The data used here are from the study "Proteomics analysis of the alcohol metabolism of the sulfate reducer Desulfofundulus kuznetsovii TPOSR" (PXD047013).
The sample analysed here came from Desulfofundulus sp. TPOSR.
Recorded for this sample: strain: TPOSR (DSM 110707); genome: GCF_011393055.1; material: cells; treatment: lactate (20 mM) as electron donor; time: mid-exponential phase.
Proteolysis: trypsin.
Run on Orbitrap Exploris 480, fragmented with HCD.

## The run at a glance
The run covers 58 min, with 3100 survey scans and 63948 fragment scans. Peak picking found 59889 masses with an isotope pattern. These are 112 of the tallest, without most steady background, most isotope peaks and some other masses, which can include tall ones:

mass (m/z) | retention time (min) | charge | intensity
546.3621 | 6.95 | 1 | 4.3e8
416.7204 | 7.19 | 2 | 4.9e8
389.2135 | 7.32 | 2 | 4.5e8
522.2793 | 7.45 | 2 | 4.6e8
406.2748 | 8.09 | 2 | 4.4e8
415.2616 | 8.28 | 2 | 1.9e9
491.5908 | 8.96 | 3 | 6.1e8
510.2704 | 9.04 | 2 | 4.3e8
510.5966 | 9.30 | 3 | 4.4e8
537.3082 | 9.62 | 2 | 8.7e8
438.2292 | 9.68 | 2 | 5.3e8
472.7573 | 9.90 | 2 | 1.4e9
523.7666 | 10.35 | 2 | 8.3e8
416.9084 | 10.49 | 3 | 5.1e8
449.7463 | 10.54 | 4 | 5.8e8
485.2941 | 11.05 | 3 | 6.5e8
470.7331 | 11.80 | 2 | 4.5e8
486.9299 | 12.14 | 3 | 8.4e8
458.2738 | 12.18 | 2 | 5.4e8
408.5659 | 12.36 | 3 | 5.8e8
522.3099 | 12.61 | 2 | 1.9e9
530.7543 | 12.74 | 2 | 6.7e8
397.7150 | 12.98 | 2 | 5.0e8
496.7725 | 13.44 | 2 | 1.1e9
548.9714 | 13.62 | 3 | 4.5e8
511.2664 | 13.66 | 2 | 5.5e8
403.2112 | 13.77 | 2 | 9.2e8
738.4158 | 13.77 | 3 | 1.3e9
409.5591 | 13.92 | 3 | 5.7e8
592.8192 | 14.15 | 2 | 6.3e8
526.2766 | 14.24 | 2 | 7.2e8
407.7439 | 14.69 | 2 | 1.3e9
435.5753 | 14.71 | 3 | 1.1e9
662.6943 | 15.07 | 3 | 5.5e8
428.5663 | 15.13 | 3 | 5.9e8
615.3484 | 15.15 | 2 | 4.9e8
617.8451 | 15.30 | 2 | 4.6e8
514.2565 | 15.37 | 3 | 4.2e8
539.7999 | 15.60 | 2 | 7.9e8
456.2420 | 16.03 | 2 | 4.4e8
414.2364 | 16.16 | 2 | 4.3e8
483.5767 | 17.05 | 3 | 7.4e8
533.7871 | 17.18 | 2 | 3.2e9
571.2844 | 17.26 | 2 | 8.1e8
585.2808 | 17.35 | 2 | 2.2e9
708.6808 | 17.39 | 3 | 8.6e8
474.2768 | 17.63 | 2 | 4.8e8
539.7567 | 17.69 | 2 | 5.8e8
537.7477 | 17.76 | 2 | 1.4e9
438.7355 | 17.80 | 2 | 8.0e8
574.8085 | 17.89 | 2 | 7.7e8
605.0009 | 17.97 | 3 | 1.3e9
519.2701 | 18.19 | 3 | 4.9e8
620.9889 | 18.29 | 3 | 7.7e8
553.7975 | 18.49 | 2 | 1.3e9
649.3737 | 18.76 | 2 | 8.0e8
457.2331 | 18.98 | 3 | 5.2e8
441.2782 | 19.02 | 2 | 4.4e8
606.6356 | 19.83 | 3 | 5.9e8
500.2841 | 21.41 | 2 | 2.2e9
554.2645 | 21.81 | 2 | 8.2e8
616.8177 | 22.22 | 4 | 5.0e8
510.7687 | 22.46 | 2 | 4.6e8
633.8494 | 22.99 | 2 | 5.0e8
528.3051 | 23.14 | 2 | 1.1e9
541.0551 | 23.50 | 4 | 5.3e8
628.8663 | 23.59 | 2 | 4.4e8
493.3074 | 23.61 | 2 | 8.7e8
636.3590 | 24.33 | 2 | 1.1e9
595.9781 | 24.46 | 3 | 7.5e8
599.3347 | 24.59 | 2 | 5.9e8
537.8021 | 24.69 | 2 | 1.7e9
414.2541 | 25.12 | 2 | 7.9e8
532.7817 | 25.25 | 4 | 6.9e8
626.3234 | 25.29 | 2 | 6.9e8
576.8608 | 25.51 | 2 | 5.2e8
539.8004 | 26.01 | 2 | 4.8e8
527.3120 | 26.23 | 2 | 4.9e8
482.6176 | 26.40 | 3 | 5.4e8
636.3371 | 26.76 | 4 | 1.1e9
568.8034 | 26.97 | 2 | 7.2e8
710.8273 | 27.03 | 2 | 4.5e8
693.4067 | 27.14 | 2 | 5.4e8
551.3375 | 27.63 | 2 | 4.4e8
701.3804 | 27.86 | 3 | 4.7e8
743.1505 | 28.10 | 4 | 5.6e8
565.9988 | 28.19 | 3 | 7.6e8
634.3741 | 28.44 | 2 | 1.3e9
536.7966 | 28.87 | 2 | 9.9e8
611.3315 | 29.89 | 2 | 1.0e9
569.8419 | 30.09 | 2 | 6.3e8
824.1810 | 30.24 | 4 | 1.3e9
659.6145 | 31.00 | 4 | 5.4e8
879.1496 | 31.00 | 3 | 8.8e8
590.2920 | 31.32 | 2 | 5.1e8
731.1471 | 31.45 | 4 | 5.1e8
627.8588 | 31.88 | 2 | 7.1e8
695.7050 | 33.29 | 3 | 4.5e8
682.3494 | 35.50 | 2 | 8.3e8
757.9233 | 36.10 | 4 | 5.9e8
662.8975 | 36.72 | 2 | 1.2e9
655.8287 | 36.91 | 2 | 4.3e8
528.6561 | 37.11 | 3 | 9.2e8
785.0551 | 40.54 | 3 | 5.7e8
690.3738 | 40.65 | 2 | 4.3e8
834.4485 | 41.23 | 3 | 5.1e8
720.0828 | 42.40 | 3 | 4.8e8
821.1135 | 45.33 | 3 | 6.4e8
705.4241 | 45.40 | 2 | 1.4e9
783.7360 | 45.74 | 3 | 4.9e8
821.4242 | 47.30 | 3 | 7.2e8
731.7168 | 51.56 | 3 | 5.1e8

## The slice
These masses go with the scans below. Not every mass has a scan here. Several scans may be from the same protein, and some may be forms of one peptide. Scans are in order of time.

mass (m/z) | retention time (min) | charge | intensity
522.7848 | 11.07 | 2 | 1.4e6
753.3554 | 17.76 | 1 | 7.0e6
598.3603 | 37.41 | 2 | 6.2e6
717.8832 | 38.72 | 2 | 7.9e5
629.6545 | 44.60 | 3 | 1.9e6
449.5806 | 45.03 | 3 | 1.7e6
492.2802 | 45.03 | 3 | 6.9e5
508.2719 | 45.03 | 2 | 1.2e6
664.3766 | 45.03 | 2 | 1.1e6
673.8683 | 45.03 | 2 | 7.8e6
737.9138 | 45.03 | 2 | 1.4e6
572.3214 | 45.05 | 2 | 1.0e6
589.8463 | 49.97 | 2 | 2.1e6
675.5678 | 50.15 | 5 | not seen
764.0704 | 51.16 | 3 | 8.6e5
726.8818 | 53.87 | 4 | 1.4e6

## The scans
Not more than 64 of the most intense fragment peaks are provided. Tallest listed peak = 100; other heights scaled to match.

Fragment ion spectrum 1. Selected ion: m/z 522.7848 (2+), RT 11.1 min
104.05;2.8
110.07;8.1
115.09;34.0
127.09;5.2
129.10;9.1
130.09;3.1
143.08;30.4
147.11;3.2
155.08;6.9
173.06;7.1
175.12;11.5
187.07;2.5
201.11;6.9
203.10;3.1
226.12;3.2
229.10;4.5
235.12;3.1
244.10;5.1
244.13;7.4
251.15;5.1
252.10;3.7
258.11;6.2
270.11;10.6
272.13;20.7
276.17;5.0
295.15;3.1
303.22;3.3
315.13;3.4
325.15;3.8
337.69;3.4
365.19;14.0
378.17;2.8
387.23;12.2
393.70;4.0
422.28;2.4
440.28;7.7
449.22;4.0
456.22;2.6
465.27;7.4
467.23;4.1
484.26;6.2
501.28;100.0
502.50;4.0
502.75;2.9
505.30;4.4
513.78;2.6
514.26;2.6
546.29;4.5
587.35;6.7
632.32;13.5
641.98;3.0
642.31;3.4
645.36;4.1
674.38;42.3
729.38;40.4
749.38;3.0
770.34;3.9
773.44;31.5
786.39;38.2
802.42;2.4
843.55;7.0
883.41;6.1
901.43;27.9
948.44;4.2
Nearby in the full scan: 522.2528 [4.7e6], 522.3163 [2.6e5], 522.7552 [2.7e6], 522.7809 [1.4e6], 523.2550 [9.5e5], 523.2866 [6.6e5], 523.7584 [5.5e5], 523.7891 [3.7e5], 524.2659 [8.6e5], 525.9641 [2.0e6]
Proposed sequence: DGVVSFHRK
Confidence: 0.99
Protein: Large ribosomal subunit protein bL27 (rpmA, A0A1M6FIC6, Desulfofundulus thermosubterraneus)
What each peak is: 674.38 y5; 773.44 y6; 272.13 b3; 387.23 y6++; 129.10 y1-H2O; 110.07 imm(H); 440.28 y3; 465.27 y8++; 244.13 a3; 173.06 b2; 587.35 y4; 337.69 y5++; 303.22 y2; 147.11 y1; 130.09 y1-NH3; 513.78 precursor-H2O++

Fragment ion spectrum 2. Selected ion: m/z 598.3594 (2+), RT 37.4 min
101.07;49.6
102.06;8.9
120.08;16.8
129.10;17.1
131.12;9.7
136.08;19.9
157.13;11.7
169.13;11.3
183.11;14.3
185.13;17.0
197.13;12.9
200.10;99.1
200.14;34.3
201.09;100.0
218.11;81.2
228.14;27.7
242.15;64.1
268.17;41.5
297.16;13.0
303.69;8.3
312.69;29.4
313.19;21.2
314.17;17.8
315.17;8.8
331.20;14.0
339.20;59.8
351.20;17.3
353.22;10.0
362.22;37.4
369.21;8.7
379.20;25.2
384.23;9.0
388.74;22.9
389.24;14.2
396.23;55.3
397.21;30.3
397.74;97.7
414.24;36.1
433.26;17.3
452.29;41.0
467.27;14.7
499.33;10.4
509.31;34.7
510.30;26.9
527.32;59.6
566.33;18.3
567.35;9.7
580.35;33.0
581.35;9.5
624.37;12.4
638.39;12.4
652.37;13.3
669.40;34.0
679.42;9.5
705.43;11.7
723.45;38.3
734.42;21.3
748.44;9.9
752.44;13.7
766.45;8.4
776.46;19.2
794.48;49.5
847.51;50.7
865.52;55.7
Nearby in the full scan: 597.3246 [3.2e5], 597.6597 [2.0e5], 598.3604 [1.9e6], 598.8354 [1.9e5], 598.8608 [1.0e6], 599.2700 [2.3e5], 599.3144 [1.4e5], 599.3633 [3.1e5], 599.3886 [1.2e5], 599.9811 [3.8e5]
Proposed sequence: QVSVIPVAALQA
Confidence: 0.99
Protein: Large ribosomal subunit protein bL27 (rpmA, A0A1M6FIC6, Desulfofundulus thermosubterraneus)
What each peak is: 201.09 y2-NH3; 200.10 y2-H2O; 218.11 y2; 242.15 internal-LQ; 339.20 internal-PVAA; 527.32 b5; 865.52 b9; 396.23 b4-H2O; 847.51 b9-H2O; 101.07 a1; 794.48 b8; 268.17 internal-PVA; 452.29 internal-PVAAL; 723.45 b7; 414.24 b4; 509.31 b5-H2O; 200.14 a2; 669.40 y7; 580.35 internal-PVAALQ; 397.21 b4-NH3; 228.14 b2; 510.30 b5-NH3; 313.19 y3-H2O; 776.46 b8-H2O; 314.17 y3-NH3; 185.13 internal-AL; 331.20 y3; 652.37 y7-NH3; 297.16 b3-H2O; 197.13 internal-PV; 624.37 b6; 157.13 internal-AL-CO; 705.43 b7-H2O; 169.13 internal-PV-CO; 499.33 a5; 315.17 b3

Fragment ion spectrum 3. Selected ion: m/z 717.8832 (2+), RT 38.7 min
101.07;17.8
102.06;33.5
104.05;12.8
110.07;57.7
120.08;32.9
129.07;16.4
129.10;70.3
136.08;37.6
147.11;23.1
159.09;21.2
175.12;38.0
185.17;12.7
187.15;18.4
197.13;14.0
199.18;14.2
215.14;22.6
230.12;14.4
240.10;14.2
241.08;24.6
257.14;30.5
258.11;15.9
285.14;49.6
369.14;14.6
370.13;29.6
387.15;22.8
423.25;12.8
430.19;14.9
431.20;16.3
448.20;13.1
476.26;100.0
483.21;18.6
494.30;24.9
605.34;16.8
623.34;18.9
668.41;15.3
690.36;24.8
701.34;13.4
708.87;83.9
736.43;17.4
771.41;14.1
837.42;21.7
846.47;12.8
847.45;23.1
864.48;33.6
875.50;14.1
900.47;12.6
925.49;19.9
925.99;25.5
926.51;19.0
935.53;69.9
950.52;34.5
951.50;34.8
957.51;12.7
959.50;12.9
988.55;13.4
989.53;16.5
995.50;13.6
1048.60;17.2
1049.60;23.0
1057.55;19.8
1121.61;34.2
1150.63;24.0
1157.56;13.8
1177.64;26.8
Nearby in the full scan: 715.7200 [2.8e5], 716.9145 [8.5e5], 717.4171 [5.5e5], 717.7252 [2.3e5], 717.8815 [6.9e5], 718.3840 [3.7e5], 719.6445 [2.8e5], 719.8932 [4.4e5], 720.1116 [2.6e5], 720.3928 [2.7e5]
Proposed sequence: QEELAQLEAYLK
Confidence: 0.99
Protein: DUF5320 domain-containing protein (SAMN02745219_02397, A0A1M6IQL8, Desulfofundulus thermosubterraneus)
What each peak is: 708.87 precursor-H2O++; 129.10 y1-H2O; 935.53 y8; 136.08 imm(Y); 864.48 y7; 102.06 imm(E); 370.13 b3-NH3; 1177.64 y10; 494.30 y4; 241.08 b2-NH3; 147.11 y1; 847.45 y7-NH3; 387.15 b3; 623.34 y5; 483.21 b4-NH3; 101.07 a1; 736.43 y6; 1048.60 y9; 605.34 y5-H2O; 258.11 b2; 369.14 b3-H2O; 230.12 a2; 240.10 b2-H2O; 1157.56 b10-H2O; 423.25 y3; 846.47 y7-H2O

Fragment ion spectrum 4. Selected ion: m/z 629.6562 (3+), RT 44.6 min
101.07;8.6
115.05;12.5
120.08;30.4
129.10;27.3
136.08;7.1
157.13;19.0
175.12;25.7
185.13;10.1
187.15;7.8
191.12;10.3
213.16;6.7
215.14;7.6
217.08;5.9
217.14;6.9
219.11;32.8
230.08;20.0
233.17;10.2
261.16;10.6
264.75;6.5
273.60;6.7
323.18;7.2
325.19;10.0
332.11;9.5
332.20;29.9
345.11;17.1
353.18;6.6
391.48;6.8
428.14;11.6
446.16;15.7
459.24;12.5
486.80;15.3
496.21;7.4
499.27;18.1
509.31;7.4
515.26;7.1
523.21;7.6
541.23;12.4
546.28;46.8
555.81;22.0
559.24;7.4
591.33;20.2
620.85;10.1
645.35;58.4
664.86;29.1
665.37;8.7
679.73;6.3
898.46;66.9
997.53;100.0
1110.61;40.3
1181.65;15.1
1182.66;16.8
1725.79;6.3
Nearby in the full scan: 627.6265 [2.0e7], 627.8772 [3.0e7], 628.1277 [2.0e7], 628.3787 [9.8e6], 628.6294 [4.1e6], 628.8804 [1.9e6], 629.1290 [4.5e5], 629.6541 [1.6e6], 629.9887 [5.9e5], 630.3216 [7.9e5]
Proposed sequence: GGDDTLFALVD[-18.0106]GVVSFHR
Confidence: 0.85
Protein: Large ribosomal subunit protein bL27 (rpmA, A0A1M6FIC6, Desulfofundulus thermosubterraneus)
What each peak is: 997.53 y9; 898.46 y8; 645.35 y5; 546.28 y4; 1110.61 y10; 219.11 internal-FA; 120.08 imm(F); 332.20 internal-LFA; 664.86 y12++; 175.12 y1; 555.81 y10++; 591.33 y11++; 230.08 b3; 157.13 internal-AL-CO; 499.27 y9++; 345.11 b4; 1182.66 y11 iso1; 446.16 b5; 1181.65 y11; 115.05 b2; 459.24 y3; 541.23 b6-H2O; 428.14 b5-H2O; 261.16 internal-LF; 191.12 internal-FA-CO; 233.17 internal-LF-CO; 185.13 internal-AL; 332.11 internal-DDT; 187.15 internal-TL-CO; 215.14 internal-TL; 559.24 b6; 323.18 y5++; 213.16 internal-LV; 353.18 internal-VD[-18.0106]GV; 217.08 internal-DT

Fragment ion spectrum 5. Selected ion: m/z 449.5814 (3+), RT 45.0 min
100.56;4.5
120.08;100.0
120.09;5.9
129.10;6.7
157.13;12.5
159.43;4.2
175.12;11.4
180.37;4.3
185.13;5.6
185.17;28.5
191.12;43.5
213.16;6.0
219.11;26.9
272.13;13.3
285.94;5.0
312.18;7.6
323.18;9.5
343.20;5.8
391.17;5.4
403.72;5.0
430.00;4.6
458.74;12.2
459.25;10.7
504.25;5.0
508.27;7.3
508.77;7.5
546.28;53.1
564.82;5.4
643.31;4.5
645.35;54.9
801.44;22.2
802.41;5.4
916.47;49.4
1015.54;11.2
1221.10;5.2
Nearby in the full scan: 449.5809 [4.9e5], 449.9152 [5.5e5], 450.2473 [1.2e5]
Against scan 4, the neutral mass is about 540.22 Da lighter. The peaks in common include scan 4's y1, y3, y4, y5 and y5++.
Proposed sequence: FALVDGVVSFHR
Confidence: 0.99
Protein: Large ribosomal subunit protein bL27 (rpmA, A0A1M6FIC6, Desulfofundulus thermosubterraneus)
What each peak is: 120.08 imm(F); 645.35 y5; 546.28 y4; 916.47 y8; 191.12 a2; 185.17 internal-LV-CO; 219.11 b2; 801.44 y7; 272.13 internal-VDG; 157.13 internal-AL-CO; 458.74 y8++; 175.12 y1; 1015.54 y9; 459.25 y3; 323.18 y5++; 312.18 y2; 508.77 y9++ iso1; 508.27 y9++; 213.16 internal-LV; 343.20 internal-GVVS; 185.13 internal-AL; 564.82 y10++

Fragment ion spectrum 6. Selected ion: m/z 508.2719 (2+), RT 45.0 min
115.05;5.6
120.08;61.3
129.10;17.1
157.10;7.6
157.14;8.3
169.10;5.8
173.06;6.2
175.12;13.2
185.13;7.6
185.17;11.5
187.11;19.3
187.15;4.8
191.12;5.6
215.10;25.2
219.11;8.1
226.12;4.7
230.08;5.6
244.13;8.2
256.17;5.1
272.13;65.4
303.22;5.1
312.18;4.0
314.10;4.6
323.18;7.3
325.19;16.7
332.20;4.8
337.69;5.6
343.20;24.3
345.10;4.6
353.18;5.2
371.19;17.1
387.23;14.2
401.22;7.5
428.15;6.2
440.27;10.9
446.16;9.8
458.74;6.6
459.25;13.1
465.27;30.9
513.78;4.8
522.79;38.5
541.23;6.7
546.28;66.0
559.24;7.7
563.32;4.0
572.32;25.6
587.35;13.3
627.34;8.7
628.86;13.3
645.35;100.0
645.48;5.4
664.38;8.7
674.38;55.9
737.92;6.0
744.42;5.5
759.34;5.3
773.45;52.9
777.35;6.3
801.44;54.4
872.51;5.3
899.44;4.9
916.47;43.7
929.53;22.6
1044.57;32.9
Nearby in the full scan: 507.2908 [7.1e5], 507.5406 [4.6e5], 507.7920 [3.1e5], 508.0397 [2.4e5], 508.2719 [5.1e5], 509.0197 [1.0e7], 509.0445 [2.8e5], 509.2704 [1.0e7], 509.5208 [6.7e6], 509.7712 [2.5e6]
Relative to scan 5, this peptide measures about 331.19 Da lighter. The two peak together, so the shorter may have broken off the longer in the ion source. Recurring here: that scan's y2, y3, y4, y5, y5++, y7, y8 and y8++.
Proposed sequence: VDGVVSFHR
Confidence: 0.99
Protein: Large ribosomal subunit protein bL27 (rpmA, A0A1M6FIC6, Desulfofundulus thermosubterraneus)
What each peak is: 645.35 y5; 546.28 y4; 272.13 b3; 120.08 imm(F); 801.44 y7; 916.47 y8; 215.10 b2; 343.20 a4; 187.11 a2; 129.10 internal-GV-CO; 371.19 b4; 175.12 y1; 459.25 y3; 627.34 y5-H2O; 244.13 a3; 157.10 internal-GV; 401.22 y7++; 323.18 y5++; 458.74 y8++; 173.06 internal-DG; 744.42 y6; 353.18 b4-H2O; 256.17 internal-GVV; 899.44 y8-NH3; 312.18 y2

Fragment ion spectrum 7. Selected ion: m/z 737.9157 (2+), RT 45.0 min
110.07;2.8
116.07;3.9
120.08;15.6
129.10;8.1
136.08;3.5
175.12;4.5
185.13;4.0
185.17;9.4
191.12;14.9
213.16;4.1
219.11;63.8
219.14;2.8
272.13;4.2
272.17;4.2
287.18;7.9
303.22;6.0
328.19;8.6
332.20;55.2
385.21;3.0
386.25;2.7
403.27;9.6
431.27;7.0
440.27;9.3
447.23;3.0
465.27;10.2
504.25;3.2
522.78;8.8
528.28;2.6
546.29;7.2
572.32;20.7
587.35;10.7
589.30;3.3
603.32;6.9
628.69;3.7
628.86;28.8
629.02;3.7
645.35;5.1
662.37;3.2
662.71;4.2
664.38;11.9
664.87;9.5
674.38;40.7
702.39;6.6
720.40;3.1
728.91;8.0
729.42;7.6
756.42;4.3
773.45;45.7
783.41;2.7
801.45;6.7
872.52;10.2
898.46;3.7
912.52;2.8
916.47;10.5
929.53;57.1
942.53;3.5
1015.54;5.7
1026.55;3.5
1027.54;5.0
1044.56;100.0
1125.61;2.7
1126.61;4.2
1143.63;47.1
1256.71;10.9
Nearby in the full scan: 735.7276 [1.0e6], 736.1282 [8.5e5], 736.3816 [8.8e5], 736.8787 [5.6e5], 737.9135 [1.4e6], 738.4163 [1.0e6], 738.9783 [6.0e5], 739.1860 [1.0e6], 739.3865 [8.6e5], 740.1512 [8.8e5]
Against scan 5, the neutral mass is about 128.09 Da heavier. The two peak together, so the shorter may have broken off the longer in the ion source. Recurring here: that scan's b2. Moved by the same mass: scan 5's y1 to 303.22 (y2 here), y2 to 440.27 (y3 here), y3 to 587.35 (y4 here), y4 to 674.38 (y5 here), y5 to 773.45 (y6 here).
Proposed sequence: FALVDGVVSFHRK
Confidence: 0.99
Protein: Large ribosomal subunit protein bL27 (rpmA, A0A1M6FIC6, Desulfofundulus thermosubterraneus)
What each peak is: 1044.56 y9; 219.11 b2; 929.53 y8; 332.20 b3; 1143.63 y10; 773.45 y6; 674.38 y5; 628.86 y11++; 572.32 y10++; 120.08 imm(F); 191.12 a2; 664.38 y12++; 1256.71 y11; 587.35 y4; 872.52 y7; 465.27 y8++; 403.27 a4; 185.17 internal-LV-CO; 440.27 y3; 522.78 y9++; 328.19 internal-LVD; 129.10 y1-H2O; 728.91 precursor-H2O++; 431.27 b4; 603.32 b6; 702.39 b7; 303.22 y2; 1027.54 y9-NH3; 756.42 y6-NH3; 1126.61 y10-NH3; 272.13 internal-VDG; 213.16 internal-LV; 185.13 internal-AL; 1026.55 y9-H2O; 385.21 internal-LVDG; 110.07 imm(H); 912.52 y8-NH3

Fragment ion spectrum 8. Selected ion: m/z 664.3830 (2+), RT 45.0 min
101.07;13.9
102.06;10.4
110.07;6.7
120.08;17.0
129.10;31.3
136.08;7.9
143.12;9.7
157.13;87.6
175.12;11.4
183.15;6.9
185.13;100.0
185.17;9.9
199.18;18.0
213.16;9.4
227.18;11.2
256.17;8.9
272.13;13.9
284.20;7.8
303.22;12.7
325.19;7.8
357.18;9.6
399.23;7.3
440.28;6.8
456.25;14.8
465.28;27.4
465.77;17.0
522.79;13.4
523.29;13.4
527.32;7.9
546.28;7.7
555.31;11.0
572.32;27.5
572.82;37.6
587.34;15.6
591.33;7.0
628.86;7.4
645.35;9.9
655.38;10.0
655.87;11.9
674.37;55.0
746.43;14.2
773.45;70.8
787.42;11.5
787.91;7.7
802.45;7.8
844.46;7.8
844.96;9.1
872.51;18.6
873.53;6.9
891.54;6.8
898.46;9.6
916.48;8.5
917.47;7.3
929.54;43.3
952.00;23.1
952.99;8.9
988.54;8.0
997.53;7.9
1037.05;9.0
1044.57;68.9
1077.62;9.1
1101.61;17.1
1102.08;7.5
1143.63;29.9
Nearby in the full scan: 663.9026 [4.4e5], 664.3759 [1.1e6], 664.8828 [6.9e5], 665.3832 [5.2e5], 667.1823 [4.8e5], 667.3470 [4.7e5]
Compared with scan 7, this peptide measures about 147.07 Da lighter. The two peak together, so the shorter may have broken off the longer in the ion source. The peaks in common include that scan's y7, y8, y8++, y9, y9++, y10, y10++ and y11++. Moved by the same mass: that scan's b3 to 185.13 (b2 here), b4 to 284.20 (b3 here), b6 to 456.25 (b5 here), b7 to 555.31 (b6 here).
Proposed sequence: ALVDGVVSFHRK
Confidence: 0.99
Protein: Large ribosomal subunit protein bL27 (rpmA, A0A1M6FIC6, Desulfofundulus thermosubterraneus)
What each peak is: 185.13 b2; 157.13 a2; 773.45 y6; 1044.57 y9; 674.37 y5; 929.54 y8; 572.82 y10++ iso1; 129.10 y1-H2O; 1143.63 y10; 572.32 y10++; 465.28 y8++; 872.51 y7; 120.08 imm(F); 587.34 y4; 456.25 b5; 272.13 internal-VDG; 522.79 y9++; 523.29 y9++ iso1; 303.22 y2; 655.87 precursor-NH3++; 555.31 b6; 655.38 precursor-H2O++; 185.17 internal-LV-CO; 213.16 internal-LV; 256.17 internal-GVV; 527.32 a6; 284.20 b3; 628.86 y11++; 399.23 b4; 591.33 b11++; 440.28 y3; 110.07 imm(H)

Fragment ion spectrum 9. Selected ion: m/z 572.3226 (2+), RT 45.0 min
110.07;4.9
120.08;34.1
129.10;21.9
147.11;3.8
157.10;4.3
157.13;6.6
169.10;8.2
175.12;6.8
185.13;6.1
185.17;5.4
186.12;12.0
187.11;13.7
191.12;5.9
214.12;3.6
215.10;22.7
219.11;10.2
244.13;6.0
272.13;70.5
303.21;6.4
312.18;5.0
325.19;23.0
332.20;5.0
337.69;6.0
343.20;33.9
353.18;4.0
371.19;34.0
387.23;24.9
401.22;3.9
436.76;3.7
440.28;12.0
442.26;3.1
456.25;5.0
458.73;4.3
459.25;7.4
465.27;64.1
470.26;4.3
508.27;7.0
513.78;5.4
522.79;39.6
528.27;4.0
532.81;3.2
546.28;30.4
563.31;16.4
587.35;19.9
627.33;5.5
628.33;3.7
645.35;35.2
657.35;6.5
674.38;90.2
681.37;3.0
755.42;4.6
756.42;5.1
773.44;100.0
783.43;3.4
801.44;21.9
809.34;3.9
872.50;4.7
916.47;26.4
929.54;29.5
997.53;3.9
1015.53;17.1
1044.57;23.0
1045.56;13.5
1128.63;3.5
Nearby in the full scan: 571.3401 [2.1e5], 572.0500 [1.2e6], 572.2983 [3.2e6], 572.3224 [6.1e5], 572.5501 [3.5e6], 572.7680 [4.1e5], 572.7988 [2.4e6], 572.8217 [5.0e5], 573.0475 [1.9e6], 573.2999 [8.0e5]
Compared with scan 1, this peptide measures about 99.08 Da heavier. Recurring here: scan 1's y2, y3, y4, y5, y5++, y6, y6++ and y8++. Moved by the same mass: scan 1's b2 to 272.13 (b3 here), b3 to 371.19 (b4 here).
Proposed sequence: VDGVVSFHRK
Confidence: 0.99
Protein: Large ribosomal subunit protein bL27 (rpmA, A0A1M6FIC6, Desulfofundulus thermosubterraneus)
What each peak is: 773.44 y6; 674.38 y5; 272.13 b3; 465.27 y8++; 522.79 y9++; 120.08 imm(F); 371.19 b4; 343.20 a4; 929.54 y8; 387.23 y6++; 1044.57 y9; 215.10 b2; 129.10 y1-H2O; 587.35 y4; 563.31 precursor-H2O++; 187.11 a2; 440.28 y3; 657.35 y5-NH3; 303.21 y2; 244.13 a3; 337.69 y5++; 513.78 y9-H2O++; 756.42 y6-NH3; 110.07 imm(H); 470.26 b5; 157.10 internal-GV; 353.18 b4-H2O; 997.53 b9; 147.11 y1; 436.76 y7++

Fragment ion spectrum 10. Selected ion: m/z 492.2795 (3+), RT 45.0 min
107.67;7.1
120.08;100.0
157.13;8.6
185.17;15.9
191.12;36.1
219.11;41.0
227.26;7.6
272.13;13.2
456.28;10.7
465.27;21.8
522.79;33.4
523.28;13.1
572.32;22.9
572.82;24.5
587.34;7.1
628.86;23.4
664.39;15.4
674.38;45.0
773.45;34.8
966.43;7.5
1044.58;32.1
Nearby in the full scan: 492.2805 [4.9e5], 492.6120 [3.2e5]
Same neutral mass as scan 7, at another charge and at about the same time. The peaks in common include scan 7's y5, y6, y8++, y9, y9++, y10++, y11++ and y12++.
Proposed sequence: FALVDGVVSFHRK
Confidence: 0.99
Protein: Large ribosomal subunit protein bL27 (rpmA, A0A1M6FIC6, Desulfofundulus thermosubterraneus)
What each peak is: 120.08 imm(F); 674.38 y5; 219.11 b2; 191.12 a2; 773.45 y6; 522.79 y9++; 1044.58 y9; 572.82 y10++ iso1; 628.86 y11++; 572.32 y10++; 465.27 y8++; 664.39 y12++; 272.13 internal-VDG; 587.34 y4

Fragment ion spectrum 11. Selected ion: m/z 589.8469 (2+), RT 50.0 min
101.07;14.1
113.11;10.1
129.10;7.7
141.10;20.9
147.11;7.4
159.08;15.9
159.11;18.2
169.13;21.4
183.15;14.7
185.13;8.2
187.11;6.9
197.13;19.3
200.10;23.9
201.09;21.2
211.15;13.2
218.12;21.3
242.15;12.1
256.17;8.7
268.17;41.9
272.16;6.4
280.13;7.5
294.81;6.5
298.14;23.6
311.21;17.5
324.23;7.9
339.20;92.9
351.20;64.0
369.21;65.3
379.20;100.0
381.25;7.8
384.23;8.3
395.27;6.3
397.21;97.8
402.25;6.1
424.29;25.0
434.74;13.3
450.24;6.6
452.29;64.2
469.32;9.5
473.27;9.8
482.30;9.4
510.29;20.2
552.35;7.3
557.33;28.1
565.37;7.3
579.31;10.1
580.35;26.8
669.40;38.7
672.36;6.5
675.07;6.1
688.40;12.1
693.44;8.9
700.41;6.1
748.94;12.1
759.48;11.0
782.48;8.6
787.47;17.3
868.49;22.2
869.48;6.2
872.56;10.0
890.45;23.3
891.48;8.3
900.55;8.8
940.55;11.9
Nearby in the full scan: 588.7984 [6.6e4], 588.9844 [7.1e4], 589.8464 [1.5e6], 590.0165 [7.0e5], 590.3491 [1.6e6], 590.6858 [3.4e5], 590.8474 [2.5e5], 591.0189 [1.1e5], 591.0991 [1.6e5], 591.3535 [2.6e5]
Against scan 2, this peptide measures about 17.03 Da lighter. Shared peaks include that scan's y2 and y7. Moved by the same mass: that scan's b3 to 298.14, b4 to 397.21, b5 to 510.29.
Proposed sequence: [-17.0265]-QVSVIPVAALQA
Confidence: 0.90
Protein: Large ribosomal subunit protein bL27 (rpmA, A0A1M6FIC6, Desulfofundulus thermosubterraneus)
What each peak is: 379.20 b4-H2O; 397.21 b4; 339.20 internal-PVAA; 369.21 a4; 452.29 internal-PVAAL; 268.17 internal-PVA; 669.40 y7; 580.35 internal-PVAALQ; 200.10 y2-H2O; 298.14 b3; 218.12 y2; 201.09 y2-NH3; 510.29 b5; 101.07 imm(Q); 688.40 b7-H2O; 242.15 internal-VAA; 473.27 y5; 482.30 a5; 256.17 internal-AAL; 782.48 y8; 381.25 internal-IPVA; 280.13 b3-H2O

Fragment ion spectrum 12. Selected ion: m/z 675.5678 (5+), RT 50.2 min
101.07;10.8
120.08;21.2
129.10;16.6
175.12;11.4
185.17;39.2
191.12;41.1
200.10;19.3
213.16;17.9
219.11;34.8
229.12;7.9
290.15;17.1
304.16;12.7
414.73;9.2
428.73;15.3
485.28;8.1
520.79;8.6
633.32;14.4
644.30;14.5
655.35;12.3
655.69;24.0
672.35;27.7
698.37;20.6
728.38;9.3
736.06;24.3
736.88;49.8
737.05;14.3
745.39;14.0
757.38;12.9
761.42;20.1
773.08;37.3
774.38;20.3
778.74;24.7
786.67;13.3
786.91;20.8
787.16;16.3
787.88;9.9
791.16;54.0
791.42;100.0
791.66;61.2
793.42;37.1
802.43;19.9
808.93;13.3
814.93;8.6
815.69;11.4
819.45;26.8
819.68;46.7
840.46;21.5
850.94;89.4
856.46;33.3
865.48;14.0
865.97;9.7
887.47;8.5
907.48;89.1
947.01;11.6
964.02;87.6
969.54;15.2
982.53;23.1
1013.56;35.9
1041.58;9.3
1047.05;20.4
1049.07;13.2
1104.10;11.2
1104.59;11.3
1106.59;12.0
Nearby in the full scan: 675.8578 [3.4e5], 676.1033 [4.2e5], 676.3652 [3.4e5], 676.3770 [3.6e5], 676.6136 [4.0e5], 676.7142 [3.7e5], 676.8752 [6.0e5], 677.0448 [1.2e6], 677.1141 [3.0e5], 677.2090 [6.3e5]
Proposed sequence: VLTRQEELAQLEAYLKDLQEEIKTVEER
Confidence: 0.99
Protein: DUF5320 domain-containing protein (SAMN02745219_02397, A0A1M6IQL8, Desulfofundulus thermosubterraneus)
What each peak is: 185.17 a2; 856.46 b7; 778.74 y19+++; 736.06 y18+++; 655.69 y16+++ iso1; 982.53 y16++; 698.37 y17+++; 1047.05 y17++; 761.42 y6; 802.43 y20+++; 213.16 b2; 428.73 b7++; 969.54 b8; 633.32 y5; 865.48 y14++; 808.93 y13++; 1049.07 b18-NH3++; 304.16 y2; 655.35 y16+++; 947.01 y15++; 175.12 y1; 101.07 imm(Q); 520.79 b9++; 485.28 b8++

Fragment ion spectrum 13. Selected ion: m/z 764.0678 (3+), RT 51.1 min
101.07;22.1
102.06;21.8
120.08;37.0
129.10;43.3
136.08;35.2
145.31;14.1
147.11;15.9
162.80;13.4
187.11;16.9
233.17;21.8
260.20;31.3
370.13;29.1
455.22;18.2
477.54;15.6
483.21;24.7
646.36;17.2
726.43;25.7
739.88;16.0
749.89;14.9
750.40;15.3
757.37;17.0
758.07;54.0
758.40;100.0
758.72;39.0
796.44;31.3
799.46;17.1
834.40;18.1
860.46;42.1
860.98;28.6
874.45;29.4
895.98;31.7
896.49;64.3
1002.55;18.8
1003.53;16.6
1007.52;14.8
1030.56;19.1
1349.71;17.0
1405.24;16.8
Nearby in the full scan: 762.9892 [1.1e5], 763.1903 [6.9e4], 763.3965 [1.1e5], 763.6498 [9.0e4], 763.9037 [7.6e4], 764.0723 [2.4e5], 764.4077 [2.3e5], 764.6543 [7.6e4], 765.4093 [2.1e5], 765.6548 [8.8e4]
Proposed sequence: QEELAQLEAYLKDLQEEIK
Confidence: 0.99
Protein: DUF5320 domain-containing protein (SAMN02745219_02397, A0A1M6IQL8, Desulfofundulus thermosubterraneus)
What each peak is: 758.40 precursor-NH3+++; 896.49 y15++ iso1; 758.07 precursor-H2O+++; 129.10 y1-H2O; 860.46 y14++; 136.08 imm(Y); 895.98 y15++; 796.44 y13++; 260.20 y2; 874.45 y7; 370.13 b3-NH3; 483.21 b4-NH3; 101.07 a1; 102.06 imm(E); 1002.55 y8; 757.37 b13-H2O++; 1349.71 y11; 739.88 y12++; 147.11 y1

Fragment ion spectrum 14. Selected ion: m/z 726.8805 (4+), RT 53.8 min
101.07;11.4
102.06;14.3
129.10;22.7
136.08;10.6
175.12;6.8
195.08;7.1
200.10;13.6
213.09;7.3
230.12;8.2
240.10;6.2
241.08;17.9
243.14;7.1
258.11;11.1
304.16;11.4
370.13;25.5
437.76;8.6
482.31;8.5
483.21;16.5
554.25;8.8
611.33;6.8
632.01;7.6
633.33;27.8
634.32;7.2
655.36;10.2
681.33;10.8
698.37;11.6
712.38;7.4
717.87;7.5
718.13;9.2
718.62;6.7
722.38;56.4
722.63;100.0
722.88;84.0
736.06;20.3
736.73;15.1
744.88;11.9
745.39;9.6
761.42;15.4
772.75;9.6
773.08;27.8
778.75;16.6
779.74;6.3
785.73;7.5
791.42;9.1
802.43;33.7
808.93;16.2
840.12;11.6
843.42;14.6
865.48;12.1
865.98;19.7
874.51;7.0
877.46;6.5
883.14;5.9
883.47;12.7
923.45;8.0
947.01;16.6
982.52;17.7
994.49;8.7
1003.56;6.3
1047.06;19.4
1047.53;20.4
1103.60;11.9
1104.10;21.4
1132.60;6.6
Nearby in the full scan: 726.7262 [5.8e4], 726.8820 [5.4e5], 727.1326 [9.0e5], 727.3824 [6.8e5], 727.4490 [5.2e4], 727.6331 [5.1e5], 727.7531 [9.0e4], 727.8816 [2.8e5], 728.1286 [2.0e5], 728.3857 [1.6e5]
Compared with scan 12, the neutral mass is about 469.31 Da lighter. Recurring here: that scan's y15++, y16++, y16+++, y17++, y17+++, y18+++, y19+++ and y20+++.
Proposed sequence: QEELAQLEAYLKDLQEEIKTVEER
Confidence: 0.99
Protein: DUF5320 domain-containing protein (SAMN02745219_02397, A0A1M6IQL8, Desulfofundulus thermosubterraneus)
What each peak is: 722.63 precursor-NH3++++; 722.88 precursor-NH3++++ iso1; 722.38 precursor-H2O++++; 802.43 y20+++; 633.33 y5; 370.13 b3-NH3; 1104.10 y18++ iso1; 736.06 y18+++; 865.98 y14++ iso1; 1047.06 y17++; 241.08 b2-NH3; 982.52 y16++; 778.75 y19+++; 947.01 y15++; 483.21 b4-NH3; 808.93 y13++; 761.42 y6; 102.06 imm(E); 200.10 internal-AQ; 883.47 y22+++ iso1; 865.48 y14++; 1103.60 y18++; 744.88 y12++; 698.37 y17+++; 840.12 y21+++; 304.16 y2; 101.07 a1; 258.11 b2; 681.33 b6-H2O; 136.08 imm(Y); 655.36 y16+++; 554.25 b5-NH3; 994.49 b9-H2O; 437.76 y7++; 230.12 a2; 923.45 b8-H2O; 243.14 internal-EL; 874.51 y7; 175.12 y1; 1132.60 y9; 1003.56 y8; 240.10 b2-H2O; 883.14 y22+++

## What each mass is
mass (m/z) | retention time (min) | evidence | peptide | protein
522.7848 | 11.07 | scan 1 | DGVVSFHRK | rpmA
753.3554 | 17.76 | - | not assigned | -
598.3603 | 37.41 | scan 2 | QVSVIPVAALQA | rpmA
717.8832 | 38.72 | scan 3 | QEELAQLEAYLK | DUF5320 domain-containing protein (A0A1M6IQL8)
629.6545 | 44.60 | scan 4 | GGDDTLFALVD[-18.0106]GVVSFHR | rpmA
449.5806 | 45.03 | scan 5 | FALVDGVVSFHR | rpmA
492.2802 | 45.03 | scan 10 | FALVDGVVSFHRK | rpmA
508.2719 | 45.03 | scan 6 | VDGVVSFHR | rpmA
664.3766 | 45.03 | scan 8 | ALVDGVVSFHRK | rpmA
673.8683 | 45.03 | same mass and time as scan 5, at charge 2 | FALVDGVVSFHR | rpmA
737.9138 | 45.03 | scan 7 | FALVDGVVSFHRK | rpmA
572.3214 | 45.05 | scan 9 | VDGVVSFHRK | rpmA
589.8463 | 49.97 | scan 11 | [-17.0265]-QVSVIPVAALQA | rpmA
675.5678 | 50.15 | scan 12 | VLTRQEELAQLEAYLKDLQEEIKTVEER | DUF5320 domain-containing protein (A0A1M6IQL8)
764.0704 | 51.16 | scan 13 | QEELAQLEAYLKDLQEEIK | DUF5320 domain-containing protein (A0A1M6IQL8)
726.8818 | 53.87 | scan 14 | QEELAQLEAYLKDLQEEIKTVEER | DUF5320 domain-containing protein (A0A1M6IQL8)

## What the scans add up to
- Scans 1, 2, 4, 5, 6, 7, 8, 9, 10 and 11: 8 peptides of Large ribosomal subunit protein bL27 (rpmA, A0A1M6FIC6, Desulfofundulus thermosubterraneus). These scans cover residues 54-72 and 78-89 of its 89 residues.
- Scans 3, 12, 13 and 14: 4 peptides of DUF5320 domain-containing protein (SAMN02745219_02397, A0A1M6IQL8, Desulfofundulus thermosubterraneus). These scans cover residues 39-66 of its 72 residues.